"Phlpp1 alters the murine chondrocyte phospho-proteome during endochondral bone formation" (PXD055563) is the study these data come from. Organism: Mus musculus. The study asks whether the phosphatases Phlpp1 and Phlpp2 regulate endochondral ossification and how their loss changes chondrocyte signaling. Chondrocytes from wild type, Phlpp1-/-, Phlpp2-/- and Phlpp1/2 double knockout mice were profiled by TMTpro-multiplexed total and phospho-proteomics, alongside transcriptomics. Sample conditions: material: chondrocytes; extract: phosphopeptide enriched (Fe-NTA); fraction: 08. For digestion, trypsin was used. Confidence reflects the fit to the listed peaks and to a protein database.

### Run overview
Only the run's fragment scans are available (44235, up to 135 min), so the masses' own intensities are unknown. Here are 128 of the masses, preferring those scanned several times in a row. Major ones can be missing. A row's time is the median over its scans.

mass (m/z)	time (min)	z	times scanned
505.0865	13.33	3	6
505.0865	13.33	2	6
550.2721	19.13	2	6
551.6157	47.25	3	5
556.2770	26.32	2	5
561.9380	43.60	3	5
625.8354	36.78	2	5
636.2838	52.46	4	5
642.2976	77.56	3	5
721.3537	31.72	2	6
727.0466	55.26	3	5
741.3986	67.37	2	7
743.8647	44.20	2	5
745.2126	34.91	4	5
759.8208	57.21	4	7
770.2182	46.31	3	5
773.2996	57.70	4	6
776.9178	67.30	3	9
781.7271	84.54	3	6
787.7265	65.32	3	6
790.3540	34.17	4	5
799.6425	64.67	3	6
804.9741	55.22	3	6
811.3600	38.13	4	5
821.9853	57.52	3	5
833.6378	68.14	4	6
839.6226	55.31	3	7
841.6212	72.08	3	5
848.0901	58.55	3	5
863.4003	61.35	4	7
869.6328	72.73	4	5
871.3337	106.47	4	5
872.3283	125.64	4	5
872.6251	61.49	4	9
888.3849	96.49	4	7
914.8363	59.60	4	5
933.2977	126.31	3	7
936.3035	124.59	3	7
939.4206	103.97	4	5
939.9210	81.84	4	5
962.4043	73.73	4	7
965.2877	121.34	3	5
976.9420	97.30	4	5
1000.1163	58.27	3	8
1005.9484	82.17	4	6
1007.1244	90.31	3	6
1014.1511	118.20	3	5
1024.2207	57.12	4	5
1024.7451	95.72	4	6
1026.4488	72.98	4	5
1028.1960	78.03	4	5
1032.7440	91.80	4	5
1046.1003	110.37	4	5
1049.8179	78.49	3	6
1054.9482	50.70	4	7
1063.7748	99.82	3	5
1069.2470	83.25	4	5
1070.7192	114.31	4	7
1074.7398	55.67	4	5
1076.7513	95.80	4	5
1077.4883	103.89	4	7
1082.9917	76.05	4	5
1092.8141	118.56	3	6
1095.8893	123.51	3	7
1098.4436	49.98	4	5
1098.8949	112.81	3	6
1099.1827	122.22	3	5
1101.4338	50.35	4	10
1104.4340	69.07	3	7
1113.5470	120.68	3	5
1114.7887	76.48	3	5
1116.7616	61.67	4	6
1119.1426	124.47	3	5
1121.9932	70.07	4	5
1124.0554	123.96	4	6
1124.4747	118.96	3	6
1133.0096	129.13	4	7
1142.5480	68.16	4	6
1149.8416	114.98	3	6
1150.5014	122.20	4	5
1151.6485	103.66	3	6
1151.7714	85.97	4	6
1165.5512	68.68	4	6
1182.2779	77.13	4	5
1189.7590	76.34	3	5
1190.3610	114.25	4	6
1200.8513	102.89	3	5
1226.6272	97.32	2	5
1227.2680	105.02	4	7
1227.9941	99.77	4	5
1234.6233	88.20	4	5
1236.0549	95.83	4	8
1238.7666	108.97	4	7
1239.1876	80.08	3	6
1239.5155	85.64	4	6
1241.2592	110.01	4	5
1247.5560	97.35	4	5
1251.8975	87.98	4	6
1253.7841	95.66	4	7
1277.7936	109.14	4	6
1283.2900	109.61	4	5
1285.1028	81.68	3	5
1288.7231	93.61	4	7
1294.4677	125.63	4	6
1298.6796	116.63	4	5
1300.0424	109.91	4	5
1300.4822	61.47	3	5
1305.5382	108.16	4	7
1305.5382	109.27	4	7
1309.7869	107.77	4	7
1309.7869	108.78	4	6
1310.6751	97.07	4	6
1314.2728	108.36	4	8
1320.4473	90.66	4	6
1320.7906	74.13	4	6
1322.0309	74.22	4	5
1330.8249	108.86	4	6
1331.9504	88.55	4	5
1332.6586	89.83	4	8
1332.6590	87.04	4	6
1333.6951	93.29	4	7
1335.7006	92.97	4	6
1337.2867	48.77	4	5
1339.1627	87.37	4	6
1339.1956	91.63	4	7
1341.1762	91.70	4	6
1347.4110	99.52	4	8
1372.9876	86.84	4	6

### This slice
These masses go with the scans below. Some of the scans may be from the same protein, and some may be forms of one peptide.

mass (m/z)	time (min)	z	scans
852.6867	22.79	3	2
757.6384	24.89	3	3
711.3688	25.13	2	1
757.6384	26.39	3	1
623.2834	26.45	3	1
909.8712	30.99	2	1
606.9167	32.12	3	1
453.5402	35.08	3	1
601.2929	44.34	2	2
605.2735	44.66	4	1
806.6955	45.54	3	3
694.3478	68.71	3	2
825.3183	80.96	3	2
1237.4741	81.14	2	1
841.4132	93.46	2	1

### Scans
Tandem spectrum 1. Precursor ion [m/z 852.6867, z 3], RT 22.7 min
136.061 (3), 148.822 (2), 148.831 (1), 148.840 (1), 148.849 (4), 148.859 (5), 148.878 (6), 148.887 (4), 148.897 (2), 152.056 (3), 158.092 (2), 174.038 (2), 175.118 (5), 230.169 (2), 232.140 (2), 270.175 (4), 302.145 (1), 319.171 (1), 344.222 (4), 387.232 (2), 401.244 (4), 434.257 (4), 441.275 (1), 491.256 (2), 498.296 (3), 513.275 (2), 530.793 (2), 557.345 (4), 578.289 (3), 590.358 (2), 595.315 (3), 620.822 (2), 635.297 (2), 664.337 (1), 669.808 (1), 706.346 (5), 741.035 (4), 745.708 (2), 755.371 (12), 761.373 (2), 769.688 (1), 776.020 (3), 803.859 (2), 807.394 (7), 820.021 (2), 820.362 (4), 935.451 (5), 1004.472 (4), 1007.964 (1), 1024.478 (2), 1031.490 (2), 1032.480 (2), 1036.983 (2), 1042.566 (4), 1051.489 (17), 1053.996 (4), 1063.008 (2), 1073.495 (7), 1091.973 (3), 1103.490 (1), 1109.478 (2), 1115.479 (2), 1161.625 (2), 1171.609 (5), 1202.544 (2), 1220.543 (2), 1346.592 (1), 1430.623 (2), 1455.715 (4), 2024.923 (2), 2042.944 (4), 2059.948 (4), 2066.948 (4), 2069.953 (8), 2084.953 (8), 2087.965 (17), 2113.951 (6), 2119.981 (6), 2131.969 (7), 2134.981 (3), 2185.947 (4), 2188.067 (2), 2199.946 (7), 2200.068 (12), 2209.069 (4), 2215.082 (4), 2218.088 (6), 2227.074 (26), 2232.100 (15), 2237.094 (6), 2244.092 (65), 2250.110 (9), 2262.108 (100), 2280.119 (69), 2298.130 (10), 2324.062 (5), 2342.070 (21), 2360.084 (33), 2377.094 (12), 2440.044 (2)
Top candidate: [TMTpro]-ERSRTGS[Phospho]ES[Phospho]S[Phospho]QTGASATSGR [0.30] or [TMTpro]-ERS[Phospho]RTGSES[Phospho]S[Phospho]QTGASATSGR [0.25] or [TMTpro]-ERSRT[Phospho]GSES[Phospho]S[Phospho]QTGASATSGR [0.10] or [TMTpro]-ERS[Phospho]RTGS[Phospho]ESS[Phospho]QTGASATSGR [0.10]
From: Eukaryotic translation initiation factor 4B (Eif4b, Q8BGD9), if the peptide is right
Annotation (best match): y1-NH3 at 158.092, y1 at 175.118, y2 at 232.140, y3-NH3 at 302.145, y3 at 319.171, b1 at 434.257, y5 at 491.256, b7-H3PO4²⁺ at 530.793, y6 at 578.289, b2 at 590.358, b8-H3PO4²⁺ at 595.315, b8-H2O²⁺ at 635.297, y8 at 706.346, y9 at 807.394, parent-H3PO4³⁺ at 820.021, parent-H3PO4³⁺ 13C at 820.362, y10 at 935.451, y11-H3PO4 at 1004.472

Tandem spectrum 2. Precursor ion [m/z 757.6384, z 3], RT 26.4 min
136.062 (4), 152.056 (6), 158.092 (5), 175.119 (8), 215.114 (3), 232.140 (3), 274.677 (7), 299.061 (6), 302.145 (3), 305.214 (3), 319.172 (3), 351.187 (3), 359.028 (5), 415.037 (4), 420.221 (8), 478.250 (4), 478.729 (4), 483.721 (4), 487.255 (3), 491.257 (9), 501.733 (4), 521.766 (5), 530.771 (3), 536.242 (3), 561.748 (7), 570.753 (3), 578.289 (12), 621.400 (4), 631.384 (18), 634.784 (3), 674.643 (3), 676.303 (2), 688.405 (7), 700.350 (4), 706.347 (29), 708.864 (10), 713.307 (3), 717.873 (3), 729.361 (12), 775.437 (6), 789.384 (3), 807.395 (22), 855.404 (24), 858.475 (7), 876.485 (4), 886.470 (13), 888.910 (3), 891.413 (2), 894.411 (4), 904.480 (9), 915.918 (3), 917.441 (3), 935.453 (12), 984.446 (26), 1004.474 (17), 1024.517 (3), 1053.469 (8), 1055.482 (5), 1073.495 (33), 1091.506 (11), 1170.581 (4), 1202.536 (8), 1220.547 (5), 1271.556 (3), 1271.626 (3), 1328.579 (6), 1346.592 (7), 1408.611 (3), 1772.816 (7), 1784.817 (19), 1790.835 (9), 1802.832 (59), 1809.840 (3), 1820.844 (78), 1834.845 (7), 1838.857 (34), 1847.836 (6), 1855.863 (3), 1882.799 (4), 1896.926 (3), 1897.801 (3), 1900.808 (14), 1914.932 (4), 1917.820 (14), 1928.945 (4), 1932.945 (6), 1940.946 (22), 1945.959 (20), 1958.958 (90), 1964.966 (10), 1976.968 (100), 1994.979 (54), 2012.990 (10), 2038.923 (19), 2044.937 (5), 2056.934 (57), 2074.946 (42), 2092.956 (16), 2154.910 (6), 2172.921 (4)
Top candidate: [TMTpro]-SRT[Phospho]GSES[Phospho]S[Phospho]QTGASATSGR [0.55] or [TMTpro]-SRT[Phospho]GS[Phospho]ESS[Phospho]QTGASATSGR [0.20] or [TMTpro]-S[Phospho]RTGSES[Phospho]S[Phospho]QTGASATSGR [0.15] or [TMTpro]-S[Phospho]RTGS[Phospho]ESS[Phospho]QTGASATSGR [0.05]
From: Eukaryotic translation initiation factor 4B (Eif4b, Q8BGD9)
Annotation (best match): y1-NH3 at 158.092, y1 at 175.119, y2-NH3 at 215.114, y2 at 232.140, b2²⁺ at 274.677, y3-NH3 at 302.145, tag ion at 305.214, y3 at 319.172, y4 at 420.221, y5 at 491.257, b6²⁺ at 501.733, b7-H3PO4²⁺ at 536.242, y6 at 578.289, b3-H3PO4 at 631.384, b4-H3PO4 at 688.405, y8 at 706.347, b3 at 729.361, b5-H3PO4 at 775.437, y9-H2O at 789.384, y9 at 807.395, b5-H2O at 855.404, b6-H3PO4 at 904.480, y10-H2O at 917.441, y10 at 935.453, b6-H2O at 984.446, y11-H3PO4 at 1004.474

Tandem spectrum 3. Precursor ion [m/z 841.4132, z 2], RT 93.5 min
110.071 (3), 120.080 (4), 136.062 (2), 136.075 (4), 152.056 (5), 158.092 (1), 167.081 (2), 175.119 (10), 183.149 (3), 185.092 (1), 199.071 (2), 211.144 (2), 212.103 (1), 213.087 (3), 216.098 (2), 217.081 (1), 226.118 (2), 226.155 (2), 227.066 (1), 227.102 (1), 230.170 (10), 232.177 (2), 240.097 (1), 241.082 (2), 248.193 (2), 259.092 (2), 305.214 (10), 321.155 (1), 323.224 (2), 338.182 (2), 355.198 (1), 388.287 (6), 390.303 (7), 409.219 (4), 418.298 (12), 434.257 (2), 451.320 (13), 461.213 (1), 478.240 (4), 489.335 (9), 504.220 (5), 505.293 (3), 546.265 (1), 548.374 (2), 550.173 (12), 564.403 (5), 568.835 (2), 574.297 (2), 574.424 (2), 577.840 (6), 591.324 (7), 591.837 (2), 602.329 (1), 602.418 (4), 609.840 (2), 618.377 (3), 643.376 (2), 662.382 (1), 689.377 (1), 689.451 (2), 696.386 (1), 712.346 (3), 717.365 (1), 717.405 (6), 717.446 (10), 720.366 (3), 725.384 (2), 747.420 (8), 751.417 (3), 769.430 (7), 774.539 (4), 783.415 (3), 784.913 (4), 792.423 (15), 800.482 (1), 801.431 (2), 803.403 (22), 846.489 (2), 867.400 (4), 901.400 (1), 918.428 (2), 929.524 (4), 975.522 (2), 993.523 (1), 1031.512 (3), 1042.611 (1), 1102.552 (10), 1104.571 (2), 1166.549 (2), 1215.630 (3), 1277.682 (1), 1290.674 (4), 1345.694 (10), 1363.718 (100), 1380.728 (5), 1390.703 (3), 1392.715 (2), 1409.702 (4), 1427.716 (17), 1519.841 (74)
Top candidate: [TMTpro]-LALDM[Oxidation]EIS[Phospho]AYR [0.99]
From: Lamin-B1 (Lmnb1, P14733) (or a close relative)
Annotation: Y immonium at 136.075, y1-NH3 at 158.092, y1 at 175.119, tag ion at 305.214, y2-NH3 at 321.155, y2 at 338.182, a1 at 390.303, y3 at 409.219, b1 at 418.298, y4-H3PO4 at 478.240, b2 at 489.335, a3 at 574.424, y5-H3PO4 at 591.324, b3 at 602.418, a4 at 689.451, b4 at 717.446, y6-H3PO4 at 720.366, parent-H3PO4²⁺ at 792.423, b5-CH4SO at 800.482, y7-H3PO4 at 867.400, b6-CH4SO at 929.524, b6 at 993.523, b7-CH4SO at 1042.611, y10-H3PO4 at 1166.549

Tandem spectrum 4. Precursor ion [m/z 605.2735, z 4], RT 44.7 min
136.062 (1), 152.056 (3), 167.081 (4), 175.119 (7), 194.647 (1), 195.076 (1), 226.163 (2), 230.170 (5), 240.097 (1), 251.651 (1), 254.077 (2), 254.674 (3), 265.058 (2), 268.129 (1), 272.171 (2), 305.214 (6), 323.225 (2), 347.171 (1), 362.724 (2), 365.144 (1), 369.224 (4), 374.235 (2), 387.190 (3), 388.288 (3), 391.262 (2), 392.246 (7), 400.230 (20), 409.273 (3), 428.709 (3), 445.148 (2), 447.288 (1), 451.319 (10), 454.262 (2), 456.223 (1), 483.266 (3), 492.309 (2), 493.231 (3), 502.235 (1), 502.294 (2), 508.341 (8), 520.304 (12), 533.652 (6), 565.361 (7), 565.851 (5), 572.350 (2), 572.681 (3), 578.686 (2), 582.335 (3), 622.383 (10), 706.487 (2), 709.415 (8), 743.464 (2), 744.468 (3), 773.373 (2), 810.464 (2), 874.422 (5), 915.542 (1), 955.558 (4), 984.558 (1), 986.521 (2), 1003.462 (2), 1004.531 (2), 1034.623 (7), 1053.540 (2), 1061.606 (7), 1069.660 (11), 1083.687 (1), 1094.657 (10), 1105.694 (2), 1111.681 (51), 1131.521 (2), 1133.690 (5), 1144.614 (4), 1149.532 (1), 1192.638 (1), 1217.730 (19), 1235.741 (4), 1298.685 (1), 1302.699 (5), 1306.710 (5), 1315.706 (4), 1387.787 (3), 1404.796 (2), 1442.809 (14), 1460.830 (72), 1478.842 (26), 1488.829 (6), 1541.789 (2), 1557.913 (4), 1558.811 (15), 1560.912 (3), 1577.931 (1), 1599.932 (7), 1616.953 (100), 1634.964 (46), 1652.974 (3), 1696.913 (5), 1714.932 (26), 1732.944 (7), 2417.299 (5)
Top candidate: [TMTpro]-SQSS[Phospho]DTEQPS[Phospho]PTSGGGK[TMTpro] [0.30] or [TMTpro]-SQS[Phospho]SDTEQPS[Phospho]PTSGGGK[TMTpro] [0.30] or [TMTpro]-SQSSDT[Phospho]EQPS[Phospho]PTSGGGK[TMTpro] [0.25]
From: Eukaryotic translation initiation factor 4B (Eif4b, Q8BGD9)
Annotation (best match): y1²⁺ at 226.163, y2²⁺ at 254.674, tag ion at 305.214, b1 at 392.246, y1 at 451.319, y7²⁺ at 454.262, a2 at 492.309, b2-H2O at 502.294, y2 at 508.341, b2 at 520.304, y3 at 565.361, y4 at 622.383, y5 at 709.415, y6 at 810.464, b8-H3PO4 at 1149.532

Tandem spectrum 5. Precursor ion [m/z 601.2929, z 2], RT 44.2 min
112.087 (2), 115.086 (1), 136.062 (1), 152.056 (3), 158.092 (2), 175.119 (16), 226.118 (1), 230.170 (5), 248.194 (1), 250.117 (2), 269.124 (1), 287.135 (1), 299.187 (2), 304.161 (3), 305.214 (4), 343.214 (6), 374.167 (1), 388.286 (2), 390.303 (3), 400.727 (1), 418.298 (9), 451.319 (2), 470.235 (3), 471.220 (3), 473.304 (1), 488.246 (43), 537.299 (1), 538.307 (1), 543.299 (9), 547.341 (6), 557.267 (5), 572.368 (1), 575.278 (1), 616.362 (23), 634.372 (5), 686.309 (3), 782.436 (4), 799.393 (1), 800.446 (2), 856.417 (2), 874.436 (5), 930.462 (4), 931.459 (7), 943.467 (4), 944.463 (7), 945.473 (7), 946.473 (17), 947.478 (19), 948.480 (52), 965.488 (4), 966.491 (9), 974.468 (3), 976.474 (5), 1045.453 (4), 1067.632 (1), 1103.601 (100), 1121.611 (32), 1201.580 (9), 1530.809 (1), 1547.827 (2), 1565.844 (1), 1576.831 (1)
Top candidate: [TMTpro]-LES[Phospho]PSER [0.99]
From: Cytochrome b-245 chaperone 1 (Cybc1, Q3TYS2)
Annotation: R-NH3 immonium at 112.087, y1-NH3 at 158.092, y1 at 175.119, y2-NH3 at 287.135, y2 at 304.161, tag ion at 305.214, y3-NH3 at 374.167, a1 at 390.303, b1 at 418.298, y4-H2O at 470.235, y4-NH3 at 471.220, y4 at 488.246, b2 at 547.341, y5-H3PO4 at 557.267, b3-H3PO4 at 616.362, y6-H3PO4 at 686.309, b5-H3PO4 at 800.446, parent at 1201.580

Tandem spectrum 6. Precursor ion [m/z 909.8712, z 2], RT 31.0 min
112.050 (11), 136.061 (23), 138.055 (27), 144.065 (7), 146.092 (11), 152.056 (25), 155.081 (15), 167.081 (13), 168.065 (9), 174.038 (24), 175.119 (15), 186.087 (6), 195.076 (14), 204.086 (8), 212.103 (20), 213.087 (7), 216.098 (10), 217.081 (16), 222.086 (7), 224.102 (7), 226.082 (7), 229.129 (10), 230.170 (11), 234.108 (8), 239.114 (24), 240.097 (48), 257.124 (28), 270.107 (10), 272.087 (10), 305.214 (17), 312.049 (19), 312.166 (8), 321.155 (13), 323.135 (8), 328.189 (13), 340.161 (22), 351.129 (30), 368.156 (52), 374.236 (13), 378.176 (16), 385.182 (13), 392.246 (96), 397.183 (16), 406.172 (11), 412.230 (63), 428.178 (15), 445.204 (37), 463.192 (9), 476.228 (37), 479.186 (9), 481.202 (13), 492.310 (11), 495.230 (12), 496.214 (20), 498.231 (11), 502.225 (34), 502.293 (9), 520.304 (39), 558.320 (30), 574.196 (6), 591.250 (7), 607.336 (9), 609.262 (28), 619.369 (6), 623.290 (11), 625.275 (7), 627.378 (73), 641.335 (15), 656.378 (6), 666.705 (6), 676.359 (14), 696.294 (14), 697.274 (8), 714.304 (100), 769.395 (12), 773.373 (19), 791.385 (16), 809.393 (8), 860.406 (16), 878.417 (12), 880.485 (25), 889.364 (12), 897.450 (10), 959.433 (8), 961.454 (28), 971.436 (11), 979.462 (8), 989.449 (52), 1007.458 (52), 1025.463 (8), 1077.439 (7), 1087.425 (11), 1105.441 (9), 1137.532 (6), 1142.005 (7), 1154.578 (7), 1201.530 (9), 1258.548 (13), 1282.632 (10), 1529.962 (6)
Top candidate: [TMTpro]-SQSSDS[Phospho]EPDGPGGQS [0.60] or [TMTpro]-SQSS[Phospho]DSEPDGPGGQS [0.35]
From: Cytochrome b-245 chaperone 1 (Cybc1, Q3TYS2)
Annotation (best match): int(GPG) at 212.103, y2-H2O at 216.098, y2-NH3 at 217.081, y2 at 234.108, int(PDG) at 270.107, tag ion at 305.214, int(PGGQ) at 340.161, b1 at 392.246, y5-NH3 at 428.178, y5 at 445.204, int(PDGPGG) at 481.202, a2 at 492.310, y6 at 502.225, b2-H2O at 502.293, b2 at 520.304, b3 at 607.336, b4-H2O at 676.359, y8-H2O at 696.294, y8-NH3 at 697.274, y8 at 714.304, b5-H2O at 791.385, b5 at 809.393, b6-H3PO4 at 878.417, b7-H3PO4 at 1007.458, a7 at 1077.439, b7-H2O at 1087.425, b7 at 1105.441

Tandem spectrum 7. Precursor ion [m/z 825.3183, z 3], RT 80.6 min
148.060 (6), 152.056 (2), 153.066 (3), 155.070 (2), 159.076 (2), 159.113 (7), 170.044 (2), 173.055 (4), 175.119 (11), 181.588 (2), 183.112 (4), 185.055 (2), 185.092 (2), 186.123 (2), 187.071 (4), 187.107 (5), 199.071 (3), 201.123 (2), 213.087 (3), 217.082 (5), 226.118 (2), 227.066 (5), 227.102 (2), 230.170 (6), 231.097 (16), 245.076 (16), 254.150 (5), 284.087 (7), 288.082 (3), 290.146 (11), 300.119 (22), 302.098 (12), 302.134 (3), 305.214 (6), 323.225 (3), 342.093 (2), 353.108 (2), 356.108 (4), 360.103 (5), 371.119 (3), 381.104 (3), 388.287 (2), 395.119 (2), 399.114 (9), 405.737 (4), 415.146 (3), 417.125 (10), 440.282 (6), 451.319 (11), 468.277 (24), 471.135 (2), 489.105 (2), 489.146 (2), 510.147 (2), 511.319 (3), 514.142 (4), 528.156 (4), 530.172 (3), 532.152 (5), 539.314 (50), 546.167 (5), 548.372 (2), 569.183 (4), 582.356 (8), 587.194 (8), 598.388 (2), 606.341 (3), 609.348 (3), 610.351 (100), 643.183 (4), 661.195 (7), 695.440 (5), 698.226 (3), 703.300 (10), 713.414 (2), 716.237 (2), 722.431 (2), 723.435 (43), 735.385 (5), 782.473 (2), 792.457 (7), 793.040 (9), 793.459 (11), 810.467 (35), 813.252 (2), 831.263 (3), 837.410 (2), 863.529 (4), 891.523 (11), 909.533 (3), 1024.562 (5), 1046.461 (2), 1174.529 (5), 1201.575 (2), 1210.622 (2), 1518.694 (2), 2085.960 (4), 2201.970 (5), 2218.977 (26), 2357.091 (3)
Top candidate: [TMTpro]-YAALSVDGEDEDEGDDC[Carbamidomethyl]T[Phospho]E [0.99]
From: Eukaryotic translation initiation factor 4B (Eif4b, Q8BGD9)
Annotation: y1 at 148.060, int(GE-CO) at 159.076, int(SV-CO) at 159.113, int(DG) at 173.055, int(LS-H2O) at 183.112, int(GE) at 187.071, int(SV) at 187.107, int(LS) at 201.123, int(ED-CO) at 217.082, int(ED-H2O) at 227.066, y2-H3PO4 at 231.097, int(ED) at 245.076, int(DGE-H2O) at 284.087, int(GDD) at 288.082, int(DGE) at 302.098, int(SVD) at 302.134, tag ion at 305.214, int(DED-H2O) at 342.093, int(DED) at 360.103, int(DGED) at 417.125, a1 at 440.282, b1 at 468.277, y3 at 489.105, int(EDED) at 489.146, a2 at 511.319, b2 at 539.314, a3 at 582.356, b3 at 610.351, a4 at 695.440, b4 at 723.435, a5 at 782.473, b5-H2O at 792.457, b5 at 810.467, b6-H2O at 891.523, b6 at 909.533, b7 at 1024.562, b9 at 1210.622

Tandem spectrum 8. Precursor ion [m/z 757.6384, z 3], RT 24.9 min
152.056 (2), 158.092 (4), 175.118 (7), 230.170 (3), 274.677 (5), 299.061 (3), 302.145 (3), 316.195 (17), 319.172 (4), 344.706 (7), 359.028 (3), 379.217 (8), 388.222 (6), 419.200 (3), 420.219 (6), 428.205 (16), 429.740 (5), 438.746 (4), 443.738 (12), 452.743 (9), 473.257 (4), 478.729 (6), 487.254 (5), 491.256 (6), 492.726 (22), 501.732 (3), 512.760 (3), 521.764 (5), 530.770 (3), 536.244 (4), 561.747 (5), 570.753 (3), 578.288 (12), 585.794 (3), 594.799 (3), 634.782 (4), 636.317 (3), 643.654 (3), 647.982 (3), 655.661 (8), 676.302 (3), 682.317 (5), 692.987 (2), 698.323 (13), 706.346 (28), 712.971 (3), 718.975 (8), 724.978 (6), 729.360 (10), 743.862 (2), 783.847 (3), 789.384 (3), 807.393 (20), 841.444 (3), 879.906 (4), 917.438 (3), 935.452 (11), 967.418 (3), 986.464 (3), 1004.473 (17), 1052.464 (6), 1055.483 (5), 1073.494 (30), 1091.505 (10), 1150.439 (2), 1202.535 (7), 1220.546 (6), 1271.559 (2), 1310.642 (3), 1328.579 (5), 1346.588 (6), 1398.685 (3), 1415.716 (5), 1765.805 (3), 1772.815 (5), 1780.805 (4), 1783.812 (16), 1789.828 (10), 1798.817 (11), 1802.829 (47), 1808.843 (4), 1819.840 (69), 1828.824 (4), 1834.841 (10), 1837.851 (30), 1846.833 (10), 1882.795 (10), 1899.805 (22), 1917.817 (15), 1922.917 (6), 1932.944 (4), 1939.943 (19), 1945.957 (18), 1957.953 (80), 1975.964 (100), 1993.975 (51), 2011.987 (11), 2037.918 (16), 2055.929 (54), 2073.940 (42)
Top candidate: [TMTpro]-SRT[Phospho]GS[Phospho]ESS[Phospho]QTGASATSGR [0.70] or [TMTpro]-S[Phospho]RTGS[Phospho]ESS[Phospho]QTGASATSGR [0.25]
From: Eukaryotic translation initiation factor 4B (Eif4b, Q8BGD9)
Annotation (best match): y1-NH3 at 158.092, y1 at 175.118, b2²⁺ at 274.677, y3-NH3 at 302.145, b3-H3PO4²⁺ at 316.195, y3 at 319.172, b4-H3PO4²⁺ at 344.706, y4 at 420.219, b5-H3PO4²⁺ at 428.205, y5 at 491.256, b6-H3PO4²⁺ at 492.726, b7-H3PO4²⁺ at 536.244, y6 at 578.288, y8 at 706.346, parent-H3PO4³⁺ at 724.978, b3 at 729.360, y9-H2O at 789.384, y9 at 807.393, y10-H2O at 917.438, y10 at 935.452, y11-H3PO4 at 1004.473, y12-H3PO4 at 1091.505, y13-H3PO4 at 1220.546

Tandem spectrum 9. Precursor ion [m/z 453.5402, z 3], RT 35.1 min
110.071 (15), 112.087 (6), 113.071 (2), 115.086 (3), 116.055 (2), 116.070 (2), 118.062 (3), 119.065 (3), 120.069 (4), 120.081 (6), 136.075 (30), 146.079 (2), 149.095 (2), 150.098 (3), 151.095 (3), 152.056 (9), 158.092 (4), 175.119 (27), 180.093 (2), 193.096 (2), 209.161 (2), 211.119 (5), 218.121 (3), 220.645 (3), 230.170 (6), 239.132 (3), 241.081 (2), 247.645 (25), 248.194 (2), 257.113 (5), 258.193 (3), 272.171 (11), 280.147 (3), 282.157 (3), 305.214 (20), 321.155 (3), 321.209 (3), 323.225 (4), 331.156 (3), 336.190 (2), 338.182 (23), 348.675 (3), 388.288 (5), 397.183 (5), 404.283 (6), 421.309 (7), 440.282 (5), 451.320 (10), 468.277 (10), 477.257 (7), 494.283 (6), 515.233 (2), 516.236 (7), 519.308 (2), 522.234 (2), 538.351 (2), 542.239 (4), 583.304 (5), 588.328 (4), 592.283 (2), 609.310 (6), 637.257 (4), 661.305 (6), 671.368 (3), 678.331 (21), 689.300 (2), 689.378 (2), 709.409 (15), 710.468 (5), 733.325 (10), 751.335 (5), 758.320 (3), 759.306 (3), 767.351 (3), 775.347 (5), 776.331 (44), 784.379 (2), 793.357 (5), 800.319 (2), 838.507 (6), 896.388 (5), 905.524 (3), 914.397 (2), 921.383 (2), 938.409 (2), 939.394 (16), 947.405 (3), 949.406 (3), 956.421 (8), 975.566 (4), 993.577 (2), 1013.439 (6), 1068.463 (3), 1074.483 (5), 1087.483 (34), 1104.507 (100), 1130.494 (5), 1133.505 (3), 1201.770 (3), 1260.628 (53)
Top candidate: [TMTpro]-YDS[Phospho]DRYR [0.99]
From: Eukaryotic translation initiation factor 4B (Eif4b, Q8BGD9)
Annotation: R-NH3 immonium at 112.087, Y immonium at 136.075, y1-NH3 at 158.092, y1 at 175.119, y3-NH3²⁺ at 239.132, y3²⁺ at 247.645, tag ion at 305.214, y2-NH3 at 321.155, y2 at 338.182, y6-H3PO4²⁺ at 397.183, a1 at 440.282, b1 at 468.277, y3-NH3 at 477.257, y3 at 494.283, b2 at 583.304, y4-NH3 at 592.283, y4 at 609.310, y5-H3PO4 at 678.331, b4-H3PO4 at 767.351, y6-H3PO4 at 793.357

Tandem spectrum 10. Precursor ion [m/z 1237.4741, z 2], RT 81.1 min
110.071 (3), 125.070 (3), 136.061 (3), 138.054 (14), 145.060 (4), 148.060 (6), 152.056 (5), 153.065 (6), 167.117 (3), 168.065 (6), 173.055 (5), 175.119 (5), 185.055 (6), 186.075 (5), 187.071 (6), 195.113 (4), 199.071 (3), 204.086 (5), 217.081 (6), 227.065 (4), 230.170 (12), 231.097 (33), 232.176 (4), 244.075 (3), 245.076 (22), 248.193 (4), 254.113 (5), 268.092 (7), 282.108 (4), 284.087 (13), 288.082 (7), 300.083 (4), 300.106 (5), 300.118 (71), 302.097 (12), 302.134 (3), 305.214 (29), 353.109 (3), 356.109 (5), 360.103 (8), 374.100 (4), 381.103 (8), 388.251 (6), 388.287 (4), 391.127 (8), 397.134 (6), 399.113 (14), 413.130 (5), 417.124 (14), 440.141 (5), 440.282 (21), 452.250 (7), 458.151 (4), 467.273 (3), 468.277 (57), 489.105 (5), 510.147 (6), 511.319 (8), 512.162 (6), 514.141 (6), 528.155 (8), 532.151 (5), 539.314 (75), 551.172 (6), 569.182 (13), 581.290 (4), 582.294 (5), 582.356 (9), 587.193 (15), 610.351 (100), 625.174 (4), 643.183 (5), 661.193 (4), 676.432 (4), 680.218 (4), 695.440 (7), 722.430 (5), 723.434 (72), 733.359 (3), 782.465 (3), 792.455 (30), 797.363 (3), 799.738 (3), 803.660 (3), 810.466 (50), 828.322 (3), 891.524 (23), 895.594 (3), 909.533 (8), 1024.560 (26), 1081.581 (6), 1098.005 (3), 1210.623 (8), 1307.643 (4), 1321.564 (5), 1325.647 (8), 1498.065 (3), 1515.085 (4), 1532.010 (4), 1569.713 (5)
The same neutral mass as scan 7, in a different charge state. Recurring here: that scan's b3, b4, b5, b6, b7, b9, y1 and y3.
Top candidate: [TMTpro]-YAALSVDGEDEDEGDDC[Carbamidomethyl]T[Phospho]E [0.99]
From: Eukaryotic translation initiation factor 4B (Eif4b, Q8BGD9)
Annotation: int(DG-CO) at 145.060, y1 at 148.060, int(DG) at 173.055, int(GE) at 187.071, int(ED-CO) at 217.081, int(ED-H2O) at 227.065, y2-H3PO4 at 231.097, int(ED) at 245.076, int(DGE-H2O) at 284.087, int(GDD) at 288.082, int(DGE) at 302.097, int(SVD) at 302.134, tag ion at 305.214, int(DED) at 360.103, y3-H3PO4 at 391.127, int(DGED) at 417.124, a1 at 440.282, b1 at 468.277, y3 at 489.105, a2 at 511.319, b2 at 539.314, a3 at 582.356, b3 at 610.351, a4 at 695.440, b4 at 723.434, b5-H2O at 792.455, b5 at 810.466, b6-H2O at 891.524, b6 at 909.533, b7 at 1024.560, b8 at 1081.581, b9 at 1210.623, b10-H2O at 1307.643, b10 at 1325.647, b12 at 1569.713

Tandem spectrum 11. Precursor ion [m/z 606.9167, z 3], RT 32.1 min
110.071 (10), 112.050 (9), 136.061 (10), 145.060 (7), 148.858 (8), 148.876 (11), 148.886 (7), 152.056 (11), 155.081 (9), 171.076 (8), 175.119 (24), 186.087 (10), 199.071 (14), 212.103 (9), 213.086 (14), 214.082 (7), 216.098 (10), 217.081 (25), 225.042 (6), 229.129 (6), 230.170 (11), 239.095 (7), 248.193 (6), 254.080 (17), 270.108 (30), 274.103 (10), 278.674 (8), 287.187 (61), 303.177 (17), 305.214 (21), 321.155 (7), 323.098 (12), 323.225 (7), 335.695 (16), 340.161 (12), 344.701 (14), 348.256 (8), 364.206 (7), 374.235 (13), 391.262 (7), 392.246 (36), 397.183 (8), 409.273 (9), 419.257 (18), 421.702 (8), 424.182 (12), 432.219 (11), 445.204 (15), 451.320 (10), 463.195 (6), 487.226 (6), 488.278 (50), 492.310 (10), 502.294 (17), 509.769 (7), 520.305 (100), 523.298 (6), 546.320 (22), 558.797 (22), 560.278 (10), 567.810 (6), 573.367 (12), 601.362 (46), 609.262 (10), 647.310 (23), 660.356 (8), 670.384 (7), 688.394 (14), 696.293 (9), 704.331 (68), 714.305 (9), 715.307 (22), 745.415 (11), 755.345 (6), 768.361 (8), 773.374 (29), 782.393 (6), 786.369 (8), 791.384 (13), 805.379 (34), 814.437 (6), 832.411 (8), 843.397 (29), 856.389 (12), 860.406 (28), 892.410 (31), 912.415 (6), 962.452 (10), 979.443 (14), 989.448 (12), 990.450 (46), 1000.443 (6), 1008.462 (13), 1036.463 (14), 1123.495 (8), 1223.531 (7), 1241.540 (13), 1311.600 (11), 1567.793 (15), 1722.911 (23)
Top candidate: [TMTpro]-SQSS[Phospho]DSEPDGPGGQS [0.45] or [TMTpro]-SQSSDS[Phospho]EPDGPGGQS [0.25] or [TMTpro]-SQS[Phospho]SDSEPDGPGGQS [0.20]
From: Cytochrome b-245 chaperone 1 (Cybc1, Q3TYS2)
Annotation (best match): y2-H2O at 216.098, y2-NH3 at 217.081, y3-NH3 at 274.103, tag ion at 305.214, b1 at 392.246, y5 at 445.204, a2 at 492.310, b2-H2O at 502.294, b2 at 520.305, y8-H2O at 696.293, y8 at 714.305, b5-H3PO4 at 791.384

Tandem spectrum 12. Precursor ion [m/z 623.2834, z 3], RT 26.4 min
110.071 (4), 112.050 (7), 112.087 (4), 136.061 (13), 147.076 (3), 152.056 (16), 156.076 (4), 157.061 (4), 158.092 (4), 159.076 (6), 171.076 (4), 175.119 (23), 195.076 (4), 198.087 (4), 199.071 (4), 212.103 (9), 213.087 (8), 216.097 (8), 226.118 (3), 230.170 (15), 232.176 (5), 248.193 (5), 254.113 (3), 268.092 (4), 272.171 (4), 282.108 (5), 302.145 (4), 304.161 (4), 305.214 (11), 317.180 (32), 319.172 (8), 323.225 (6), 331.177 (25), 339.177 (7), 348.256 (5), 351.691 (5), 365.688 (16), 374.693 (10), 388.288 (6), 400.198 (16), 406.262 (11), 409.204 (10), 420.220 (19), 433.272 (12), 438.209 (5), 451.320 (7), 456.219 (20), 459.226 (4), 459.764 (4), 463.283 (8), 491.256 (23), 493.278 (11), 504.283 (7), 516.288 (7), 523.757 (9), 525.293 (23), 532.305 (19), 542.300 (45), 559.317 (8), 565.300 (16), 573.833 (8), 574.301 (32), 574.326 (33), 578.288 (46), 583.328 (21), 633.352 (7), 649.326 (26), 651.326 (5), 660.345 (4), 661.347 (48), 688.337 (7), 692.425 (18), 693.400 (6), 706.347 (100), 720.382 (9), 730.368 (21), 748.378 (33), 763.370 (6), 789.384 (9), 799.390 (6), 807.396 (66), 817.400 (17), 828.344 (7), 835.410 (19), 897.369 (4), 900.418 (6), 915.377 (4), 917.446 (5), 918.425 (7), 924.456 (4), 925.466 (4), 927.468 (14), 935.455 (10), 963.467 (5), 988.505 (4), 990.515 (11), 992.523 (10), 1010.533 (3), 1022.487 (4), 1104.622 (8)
Top candidate: [TMTpro]-TGS[Phospho]ESSQTGASATSGR [0.99]
From: Eukaryotic translation initiation factor 4B (Eif4b, Q8BGD9)
Annotation: R-NH3 immonium at 112.087, y1-NH3 at 158.092, int(TG) at 159.076, y1 at 175.119, int(SQ-H2O) at 198.087, int(SQ) at 216.097, y3-NH3 at 302.145, tag ion at 305.214, y3 at 319.172, b1 at 406.262, y4 at 420.220, y10-H2O²⁺ at 459.226, b2 at 463.283, y5 at 491.256, b3-H3PO4 at 532.305, y6 at 578.288, y7 at 649.326, b4-H3PO4 at 661.347, y8-H2O at 688.337, y8 at 706.347, b5-H3PO4 at 748.378, y9-H2O at 789.384, y9 at 807.396, b5-H2O at 828.344, b6-H3PO4 at 835.410, b6-H2O at 915.377, y10-H2O at 917.446, y10-NH3 at 918.425, y10 at 935.455, b7-H3PO4 at 963.467, y11 at 1022.487

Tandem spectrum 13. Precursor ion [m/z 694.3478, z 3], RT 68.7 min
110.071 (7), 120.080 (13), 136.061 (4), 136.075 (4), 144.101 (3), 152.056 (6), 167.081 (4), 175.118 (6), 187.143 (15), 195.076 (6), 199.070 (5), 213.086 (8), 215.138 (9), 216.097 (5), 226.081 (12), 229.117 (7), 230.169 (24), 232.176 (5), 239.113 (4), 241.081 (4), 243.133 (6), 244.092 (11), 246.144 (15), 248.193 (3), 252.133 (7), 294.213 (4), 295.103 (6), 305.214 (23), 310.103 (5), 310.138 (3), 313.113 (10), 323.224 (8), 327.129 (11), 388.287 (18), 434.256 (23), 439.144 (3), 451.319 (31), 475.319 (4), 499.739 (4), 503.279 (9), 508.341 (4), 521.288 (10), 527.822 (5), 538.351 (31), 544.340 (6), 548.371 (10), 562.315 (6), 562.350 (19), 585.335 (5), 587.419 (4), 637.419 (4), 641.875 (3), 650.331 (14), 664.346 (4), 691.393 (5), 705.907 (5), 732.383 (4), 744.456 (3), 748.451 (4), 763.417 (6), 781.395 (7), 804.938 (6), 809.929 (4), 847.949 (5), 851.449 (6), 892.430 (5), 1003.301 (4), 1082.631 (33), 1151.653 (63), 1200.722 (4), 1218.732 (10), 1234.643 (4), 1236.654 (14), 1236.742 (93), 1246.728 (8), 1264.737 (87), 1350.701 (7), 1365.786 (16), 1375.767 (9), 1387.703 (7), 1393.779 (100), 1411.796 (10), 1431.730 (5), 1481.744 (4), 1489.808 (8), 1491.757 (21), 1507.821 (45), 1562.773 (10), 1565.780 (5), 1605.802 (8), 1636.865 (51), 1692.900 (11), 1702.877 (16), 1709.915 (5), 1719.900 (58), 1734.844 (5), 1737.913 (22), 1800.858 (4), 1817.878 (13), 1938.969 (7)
Top candidate: [TMTpro]-ESEK[TMTpro]SLENET[Phospho]LN [0.90] or [TMTpro]-ESEK[TMTpro]S[Phospho]LENETLN [0.10]
From: Eukaryotic translation initiation factor 4B (Eif4b, Q8BGD9)
Annotation (best match): y2-NH3 at 229.117, y2 at 246.144, tag ion at 305.214, b1 at 434.256, b2-H2O at 503.279, b2 at 521.288, b5²⁺ at 585.335, b6²⁺ at 641.875, b3 at 650.331, b8²⁺ at 763.417, b4 at 1082.631, b5-H2O at 1151.653, b6-H2O at 1264.737, b7-H2O at 1393.779, b7 at 1411.796, b8-H2O at 1507.821, b9-H2O at 1636.865, b10-H3PO4 at 1737.913, b10-H2O at 1817.878

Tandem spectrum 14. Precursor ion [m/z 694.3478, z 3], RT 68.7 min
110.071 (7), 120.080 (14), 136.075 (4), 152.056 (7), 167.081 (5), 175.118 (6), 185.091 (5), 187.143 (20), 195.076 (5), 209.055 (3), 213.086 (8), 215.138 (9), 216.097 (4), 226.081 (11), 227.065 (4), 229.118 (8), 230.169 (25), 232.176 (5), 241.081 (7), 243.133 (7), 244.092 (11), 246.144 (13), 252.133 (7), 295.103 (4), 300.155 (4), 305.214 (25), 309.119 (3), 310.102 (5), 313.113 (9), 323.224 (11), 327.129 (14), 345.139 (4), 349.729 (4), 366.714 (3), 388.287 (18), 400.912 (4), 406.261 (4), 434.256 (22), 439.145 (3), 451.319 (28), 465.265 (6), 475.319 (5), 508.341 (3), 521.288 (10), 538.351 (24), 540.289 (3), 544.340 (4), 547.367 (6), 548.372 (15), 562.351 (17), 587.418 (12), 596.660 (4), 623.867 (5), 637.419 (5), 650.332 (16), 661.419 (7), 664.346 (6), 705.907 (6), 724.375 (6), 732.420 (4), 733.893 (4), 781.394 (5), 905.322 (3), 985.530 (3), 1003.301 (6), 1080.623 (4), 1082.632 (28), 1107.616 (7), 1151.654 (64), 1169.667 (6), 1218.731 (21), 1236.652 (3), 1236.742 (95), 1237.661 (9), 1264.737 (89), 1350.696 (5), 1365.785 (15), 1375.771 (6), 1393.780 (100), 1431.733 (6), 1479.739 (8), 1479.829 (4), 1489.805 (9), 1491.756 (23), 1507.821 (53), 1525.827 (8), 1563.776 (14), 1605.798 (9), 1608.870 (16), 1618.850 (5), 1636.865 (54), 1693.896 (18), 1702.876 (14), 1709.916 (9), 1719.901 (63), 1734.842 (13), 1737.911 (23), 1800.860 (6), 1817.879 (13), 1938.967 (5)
The same precursor as scan 13 and at about the same time. A modification may sit on another residue here, which would move the fragments between the two sites. Recurring here: scan 13's b1, b2, b3, b4 and y2.
Top candidate: [TMTpro]-ESEK[TMTpro]S[Phospho]LENETLN [0.95]
From: Eukaryotic translation initiation factor 4B (Eif4b, Q8BGD9)
Annotation: y2-NH3 at 229.118, y2 at 246.144, tag ion at 305.214, int(NET-H2O) at 327.129, int(NET) at 345.139, a1 at 406.261, b1 at 434.256, b2 at 521.288, b3 at 650.332, b4 at 1082.632, b5-H3PO4 at 1151.654, b6-H3PO4 at 1264.737, b7-H3PO4 at 1393.780, b7 at 1491.756, b8-H3PO4 at 1507.821, b8 at 1605.798, b9-H3PO4 at 1636.865, b9 at 1734.842, b10-H3PO4 at 1737.911, b10-H2O at 1817.879

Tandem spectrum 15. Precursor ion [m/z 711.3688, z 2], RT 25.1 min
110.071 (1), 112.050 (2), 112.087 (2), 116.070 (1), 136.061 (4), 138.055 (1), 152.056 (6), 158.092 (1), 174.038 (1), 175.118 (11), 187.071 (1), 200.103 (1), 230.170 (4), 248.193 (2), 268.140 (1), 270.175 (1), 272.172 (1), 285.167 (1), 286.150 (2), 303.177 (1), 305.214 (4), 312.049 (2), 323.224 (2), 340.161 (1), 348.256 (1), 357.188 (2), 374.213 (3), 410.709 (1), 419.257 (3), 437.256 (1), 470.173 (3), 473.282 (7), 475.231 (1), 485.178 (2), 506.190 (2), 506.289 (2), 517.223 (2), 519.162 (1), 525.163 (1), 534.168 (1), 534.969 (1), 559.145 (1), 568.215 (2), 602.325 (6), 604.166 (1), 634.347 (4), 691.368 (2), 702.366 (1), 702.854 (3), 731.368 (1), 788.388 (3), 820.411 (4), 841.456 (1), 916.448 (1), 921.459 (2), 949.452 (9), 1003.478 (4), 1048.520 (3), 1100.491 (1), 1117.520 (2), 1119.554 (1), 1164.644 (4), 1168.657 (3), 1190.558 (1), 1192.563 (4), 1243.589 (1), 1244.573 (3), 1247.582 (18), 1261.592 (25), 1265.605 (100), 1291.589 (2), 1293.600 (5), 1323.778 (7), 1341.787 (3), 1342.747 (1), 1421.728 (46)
Top candidate: [TMTpro]-NSQGEEVAQR [0.99]
From: Lamin-B1 (Lmnb1, P14733)
Annotation: R-NH3 immonium at 112.087, y1-NH3 at 158.092, y1 at 175.118, y2-H2O at 285.167, y2-NH3 at 286.150, y2 at 303.177, tag ion at 305.214, y3-NH3 at 357.188, y3 at 374.213, b1 at 419.257, y4 at 473.282, b2 at 506.289, y5 at 602.325, b3 at 634.347, b4 at 691.368, parent-H2O²⁺ at 702.366, parent-NH3²⁺ at 702.854, y6 at 731.368, y7 at 788.388, b5 at 820.411, y8 at 916.448, a6 at 921.459, b6 at 949.452, y9 at 1003.478, b7 at 1048.520, b8 at 1119.554, parent at 1421.728

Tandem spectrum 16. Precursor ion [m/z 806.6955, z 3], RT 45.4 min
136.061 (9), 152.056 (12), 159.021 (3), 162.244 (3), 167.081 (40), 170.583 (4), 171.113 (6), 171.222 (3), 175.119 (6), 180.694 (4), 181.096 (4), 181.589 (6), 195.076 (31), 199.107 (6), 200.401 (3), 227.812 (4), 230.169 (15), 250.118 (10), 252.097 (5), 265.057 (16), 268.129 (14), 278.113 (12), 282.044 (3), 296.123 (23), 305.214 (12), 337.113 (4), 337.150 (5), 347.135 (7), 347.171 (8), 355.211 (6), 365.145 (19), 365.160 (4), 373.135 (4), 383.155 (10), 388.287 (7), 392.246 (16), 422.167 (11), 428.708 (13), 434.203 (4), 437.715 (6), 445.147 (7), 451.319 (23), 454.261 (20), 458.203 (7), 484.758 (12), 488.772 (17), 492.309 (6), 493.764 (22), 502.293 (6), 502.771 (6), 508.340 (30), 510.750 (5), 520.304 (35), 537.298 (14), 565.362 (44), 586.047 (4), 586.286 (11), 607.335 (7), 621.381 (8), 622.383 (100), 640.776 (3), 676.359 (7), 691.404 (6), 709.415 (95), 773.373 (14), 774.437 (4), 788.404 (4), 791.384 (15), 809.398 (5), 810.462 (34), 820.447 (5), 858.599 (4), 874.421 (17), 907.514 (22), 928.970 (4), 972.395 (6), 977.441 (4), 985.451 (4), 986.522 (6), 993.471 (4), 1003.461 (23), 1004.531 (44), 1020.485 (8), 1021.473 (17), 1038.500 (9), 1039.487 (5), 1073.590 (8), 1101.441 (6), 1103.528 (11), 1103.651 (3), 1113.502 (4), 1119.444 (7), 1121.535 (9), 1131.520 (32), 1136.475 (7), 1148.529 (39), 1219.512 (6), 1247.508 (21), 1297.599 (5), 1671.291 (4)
Top candidate: [TMTpro]-SQSS[Phospho]DTEQPS[Phospho]PTSGGGK[TMTpro] [0.65] or [TMTpro]-SQSSDT[Phospho]EQPS[Phospho]PTSGGGK[TMTpro] [0.30]
From: Eukaryotic translation initiation factor 4B (Eif4b, Q8BGD9)
Annotation (best match): int(PT-CO) at 171.113, int(PT-H2O) at 181.096, int(PT) at 199.107, int(PS[Phospho]) at 265.057, tag ion at 305.214, y5²⁺ at 355.211, b1 at 392.246, y1 at 451.319, y7²⁺ at 454.261, y8-H3PO4²⁺ at 488.772, a2 at 492.309, b2-H2O at 502.293, y2 at 508.340, b2 at 520.304, y9-H3PO4²⁺ at 537.298, y3 at 565.362, y9²⁺ at 586.286, b3 at 607.335, y4 at 622.383, b4-H3PO4 at 676.359, y5-H2O at 691.404, y5 at 709.415, b5-H3PO4 at 791.384, y6 at 810.462, y7 at 907.514, b6-H2O at 972.395, b7-H3PO4 at 1021.473, y9-H3PO4 at 1073.590, b7-H2O at 1101.441, b7 at 1119.444, a8 at 1219.512, b8 at 1247.508

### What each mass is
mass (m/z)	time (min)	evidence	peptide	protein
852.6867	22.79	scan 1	[TMTpro]-ERSRTGS[Phospho]ES[Phospho]S[Phospho]QTGASATSGR (only a guess)	Eif4b, if the peptide is right
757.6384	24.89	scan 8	[TMTpro]-SRT[Phospho]GS[Phospho]ESS[Phospho]QTGASATSGR (site uncertain)	Eif4b
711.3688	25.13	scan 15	[TMTpro]-NSQGEEVAQR	Lmnb1
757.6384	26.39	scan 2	[TMTpro]-SRT[Phospho]GSES[Phospho]S[Phospho]QTGASATSGR (site uncertain)	Eif4b
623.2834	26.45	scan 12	[TMTpro]-TGS[Phospho]ESSQTGASATSGR	Eif4b
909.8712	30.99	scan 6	[TMTpro]-SQSSDS[Phospho]EPDGPGGQS (site uncertain)	Cybc1
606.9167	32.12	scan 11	[TMTpro]-SQSS[Phospho]DSEPDGPGGQS (site uncertain)	Cybc1
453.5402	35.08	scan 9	[TMTpro]-YDS[Phospho]DRYR	Eif4b
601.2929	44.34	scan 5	[TMTpro]-LES[Phospho]PSER	Cybc1
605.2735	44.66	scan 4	[TMTpro]-SQSS[Phospho]DTEQPS[Phospho]PTSGGGK[TMTpro] (site uncertain)	Eif4b
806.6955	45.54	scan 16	[TMTpro]-SQSS[Phospho]DTEQPS[Phospho]PTSGGGK[TMTpro] (site uncertain)	Eif4b
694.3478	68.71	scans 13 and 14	[TMTpro]-ESEK[TMTpro]S[Phospho]LENETLN	Eif4b
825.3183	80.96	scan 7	[TMTpro]-YAALSVDGEDEDEGDDC[Carbamidomethyl]T[Phospho]E	Eif4b
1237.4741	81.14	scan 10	[TMTpro]-YAALSVDGEDEDEGDDC[Carbamidomethyl]T[Phospho]E	Eif4b
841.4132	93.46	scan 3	[TMTpro]-LALDM[Oxidation]EIS[Phospho]AYR	Lmnb1 (or a close relative)

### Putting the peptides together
- Scans 2, 4, 7, 8, 9, 10, 12, 13, 14 and 16: 6 peptides of Eukaryotic translation initiation factor 4B (Eif4b, Q8BGD9). These scans cover residues 228-234, 418-435, 441-452, 495-511 and 593-611 of its 611 residues. Scan 1 may belong here too.
- Scans 3 and 15: 2 peptides of Lamin-B1 (Lmnb1, P14733). These scans cover residues 369-379 and 534-543 of its 588 residues. 1 of the peptides could also come from a close relative.
- Scans 5, 6 and 11: 2 peptides of Cytochrome b-245 chaperone 1 (Cybc1, Q3TYS2). These scans cover residues 166-187 of its 187 residues.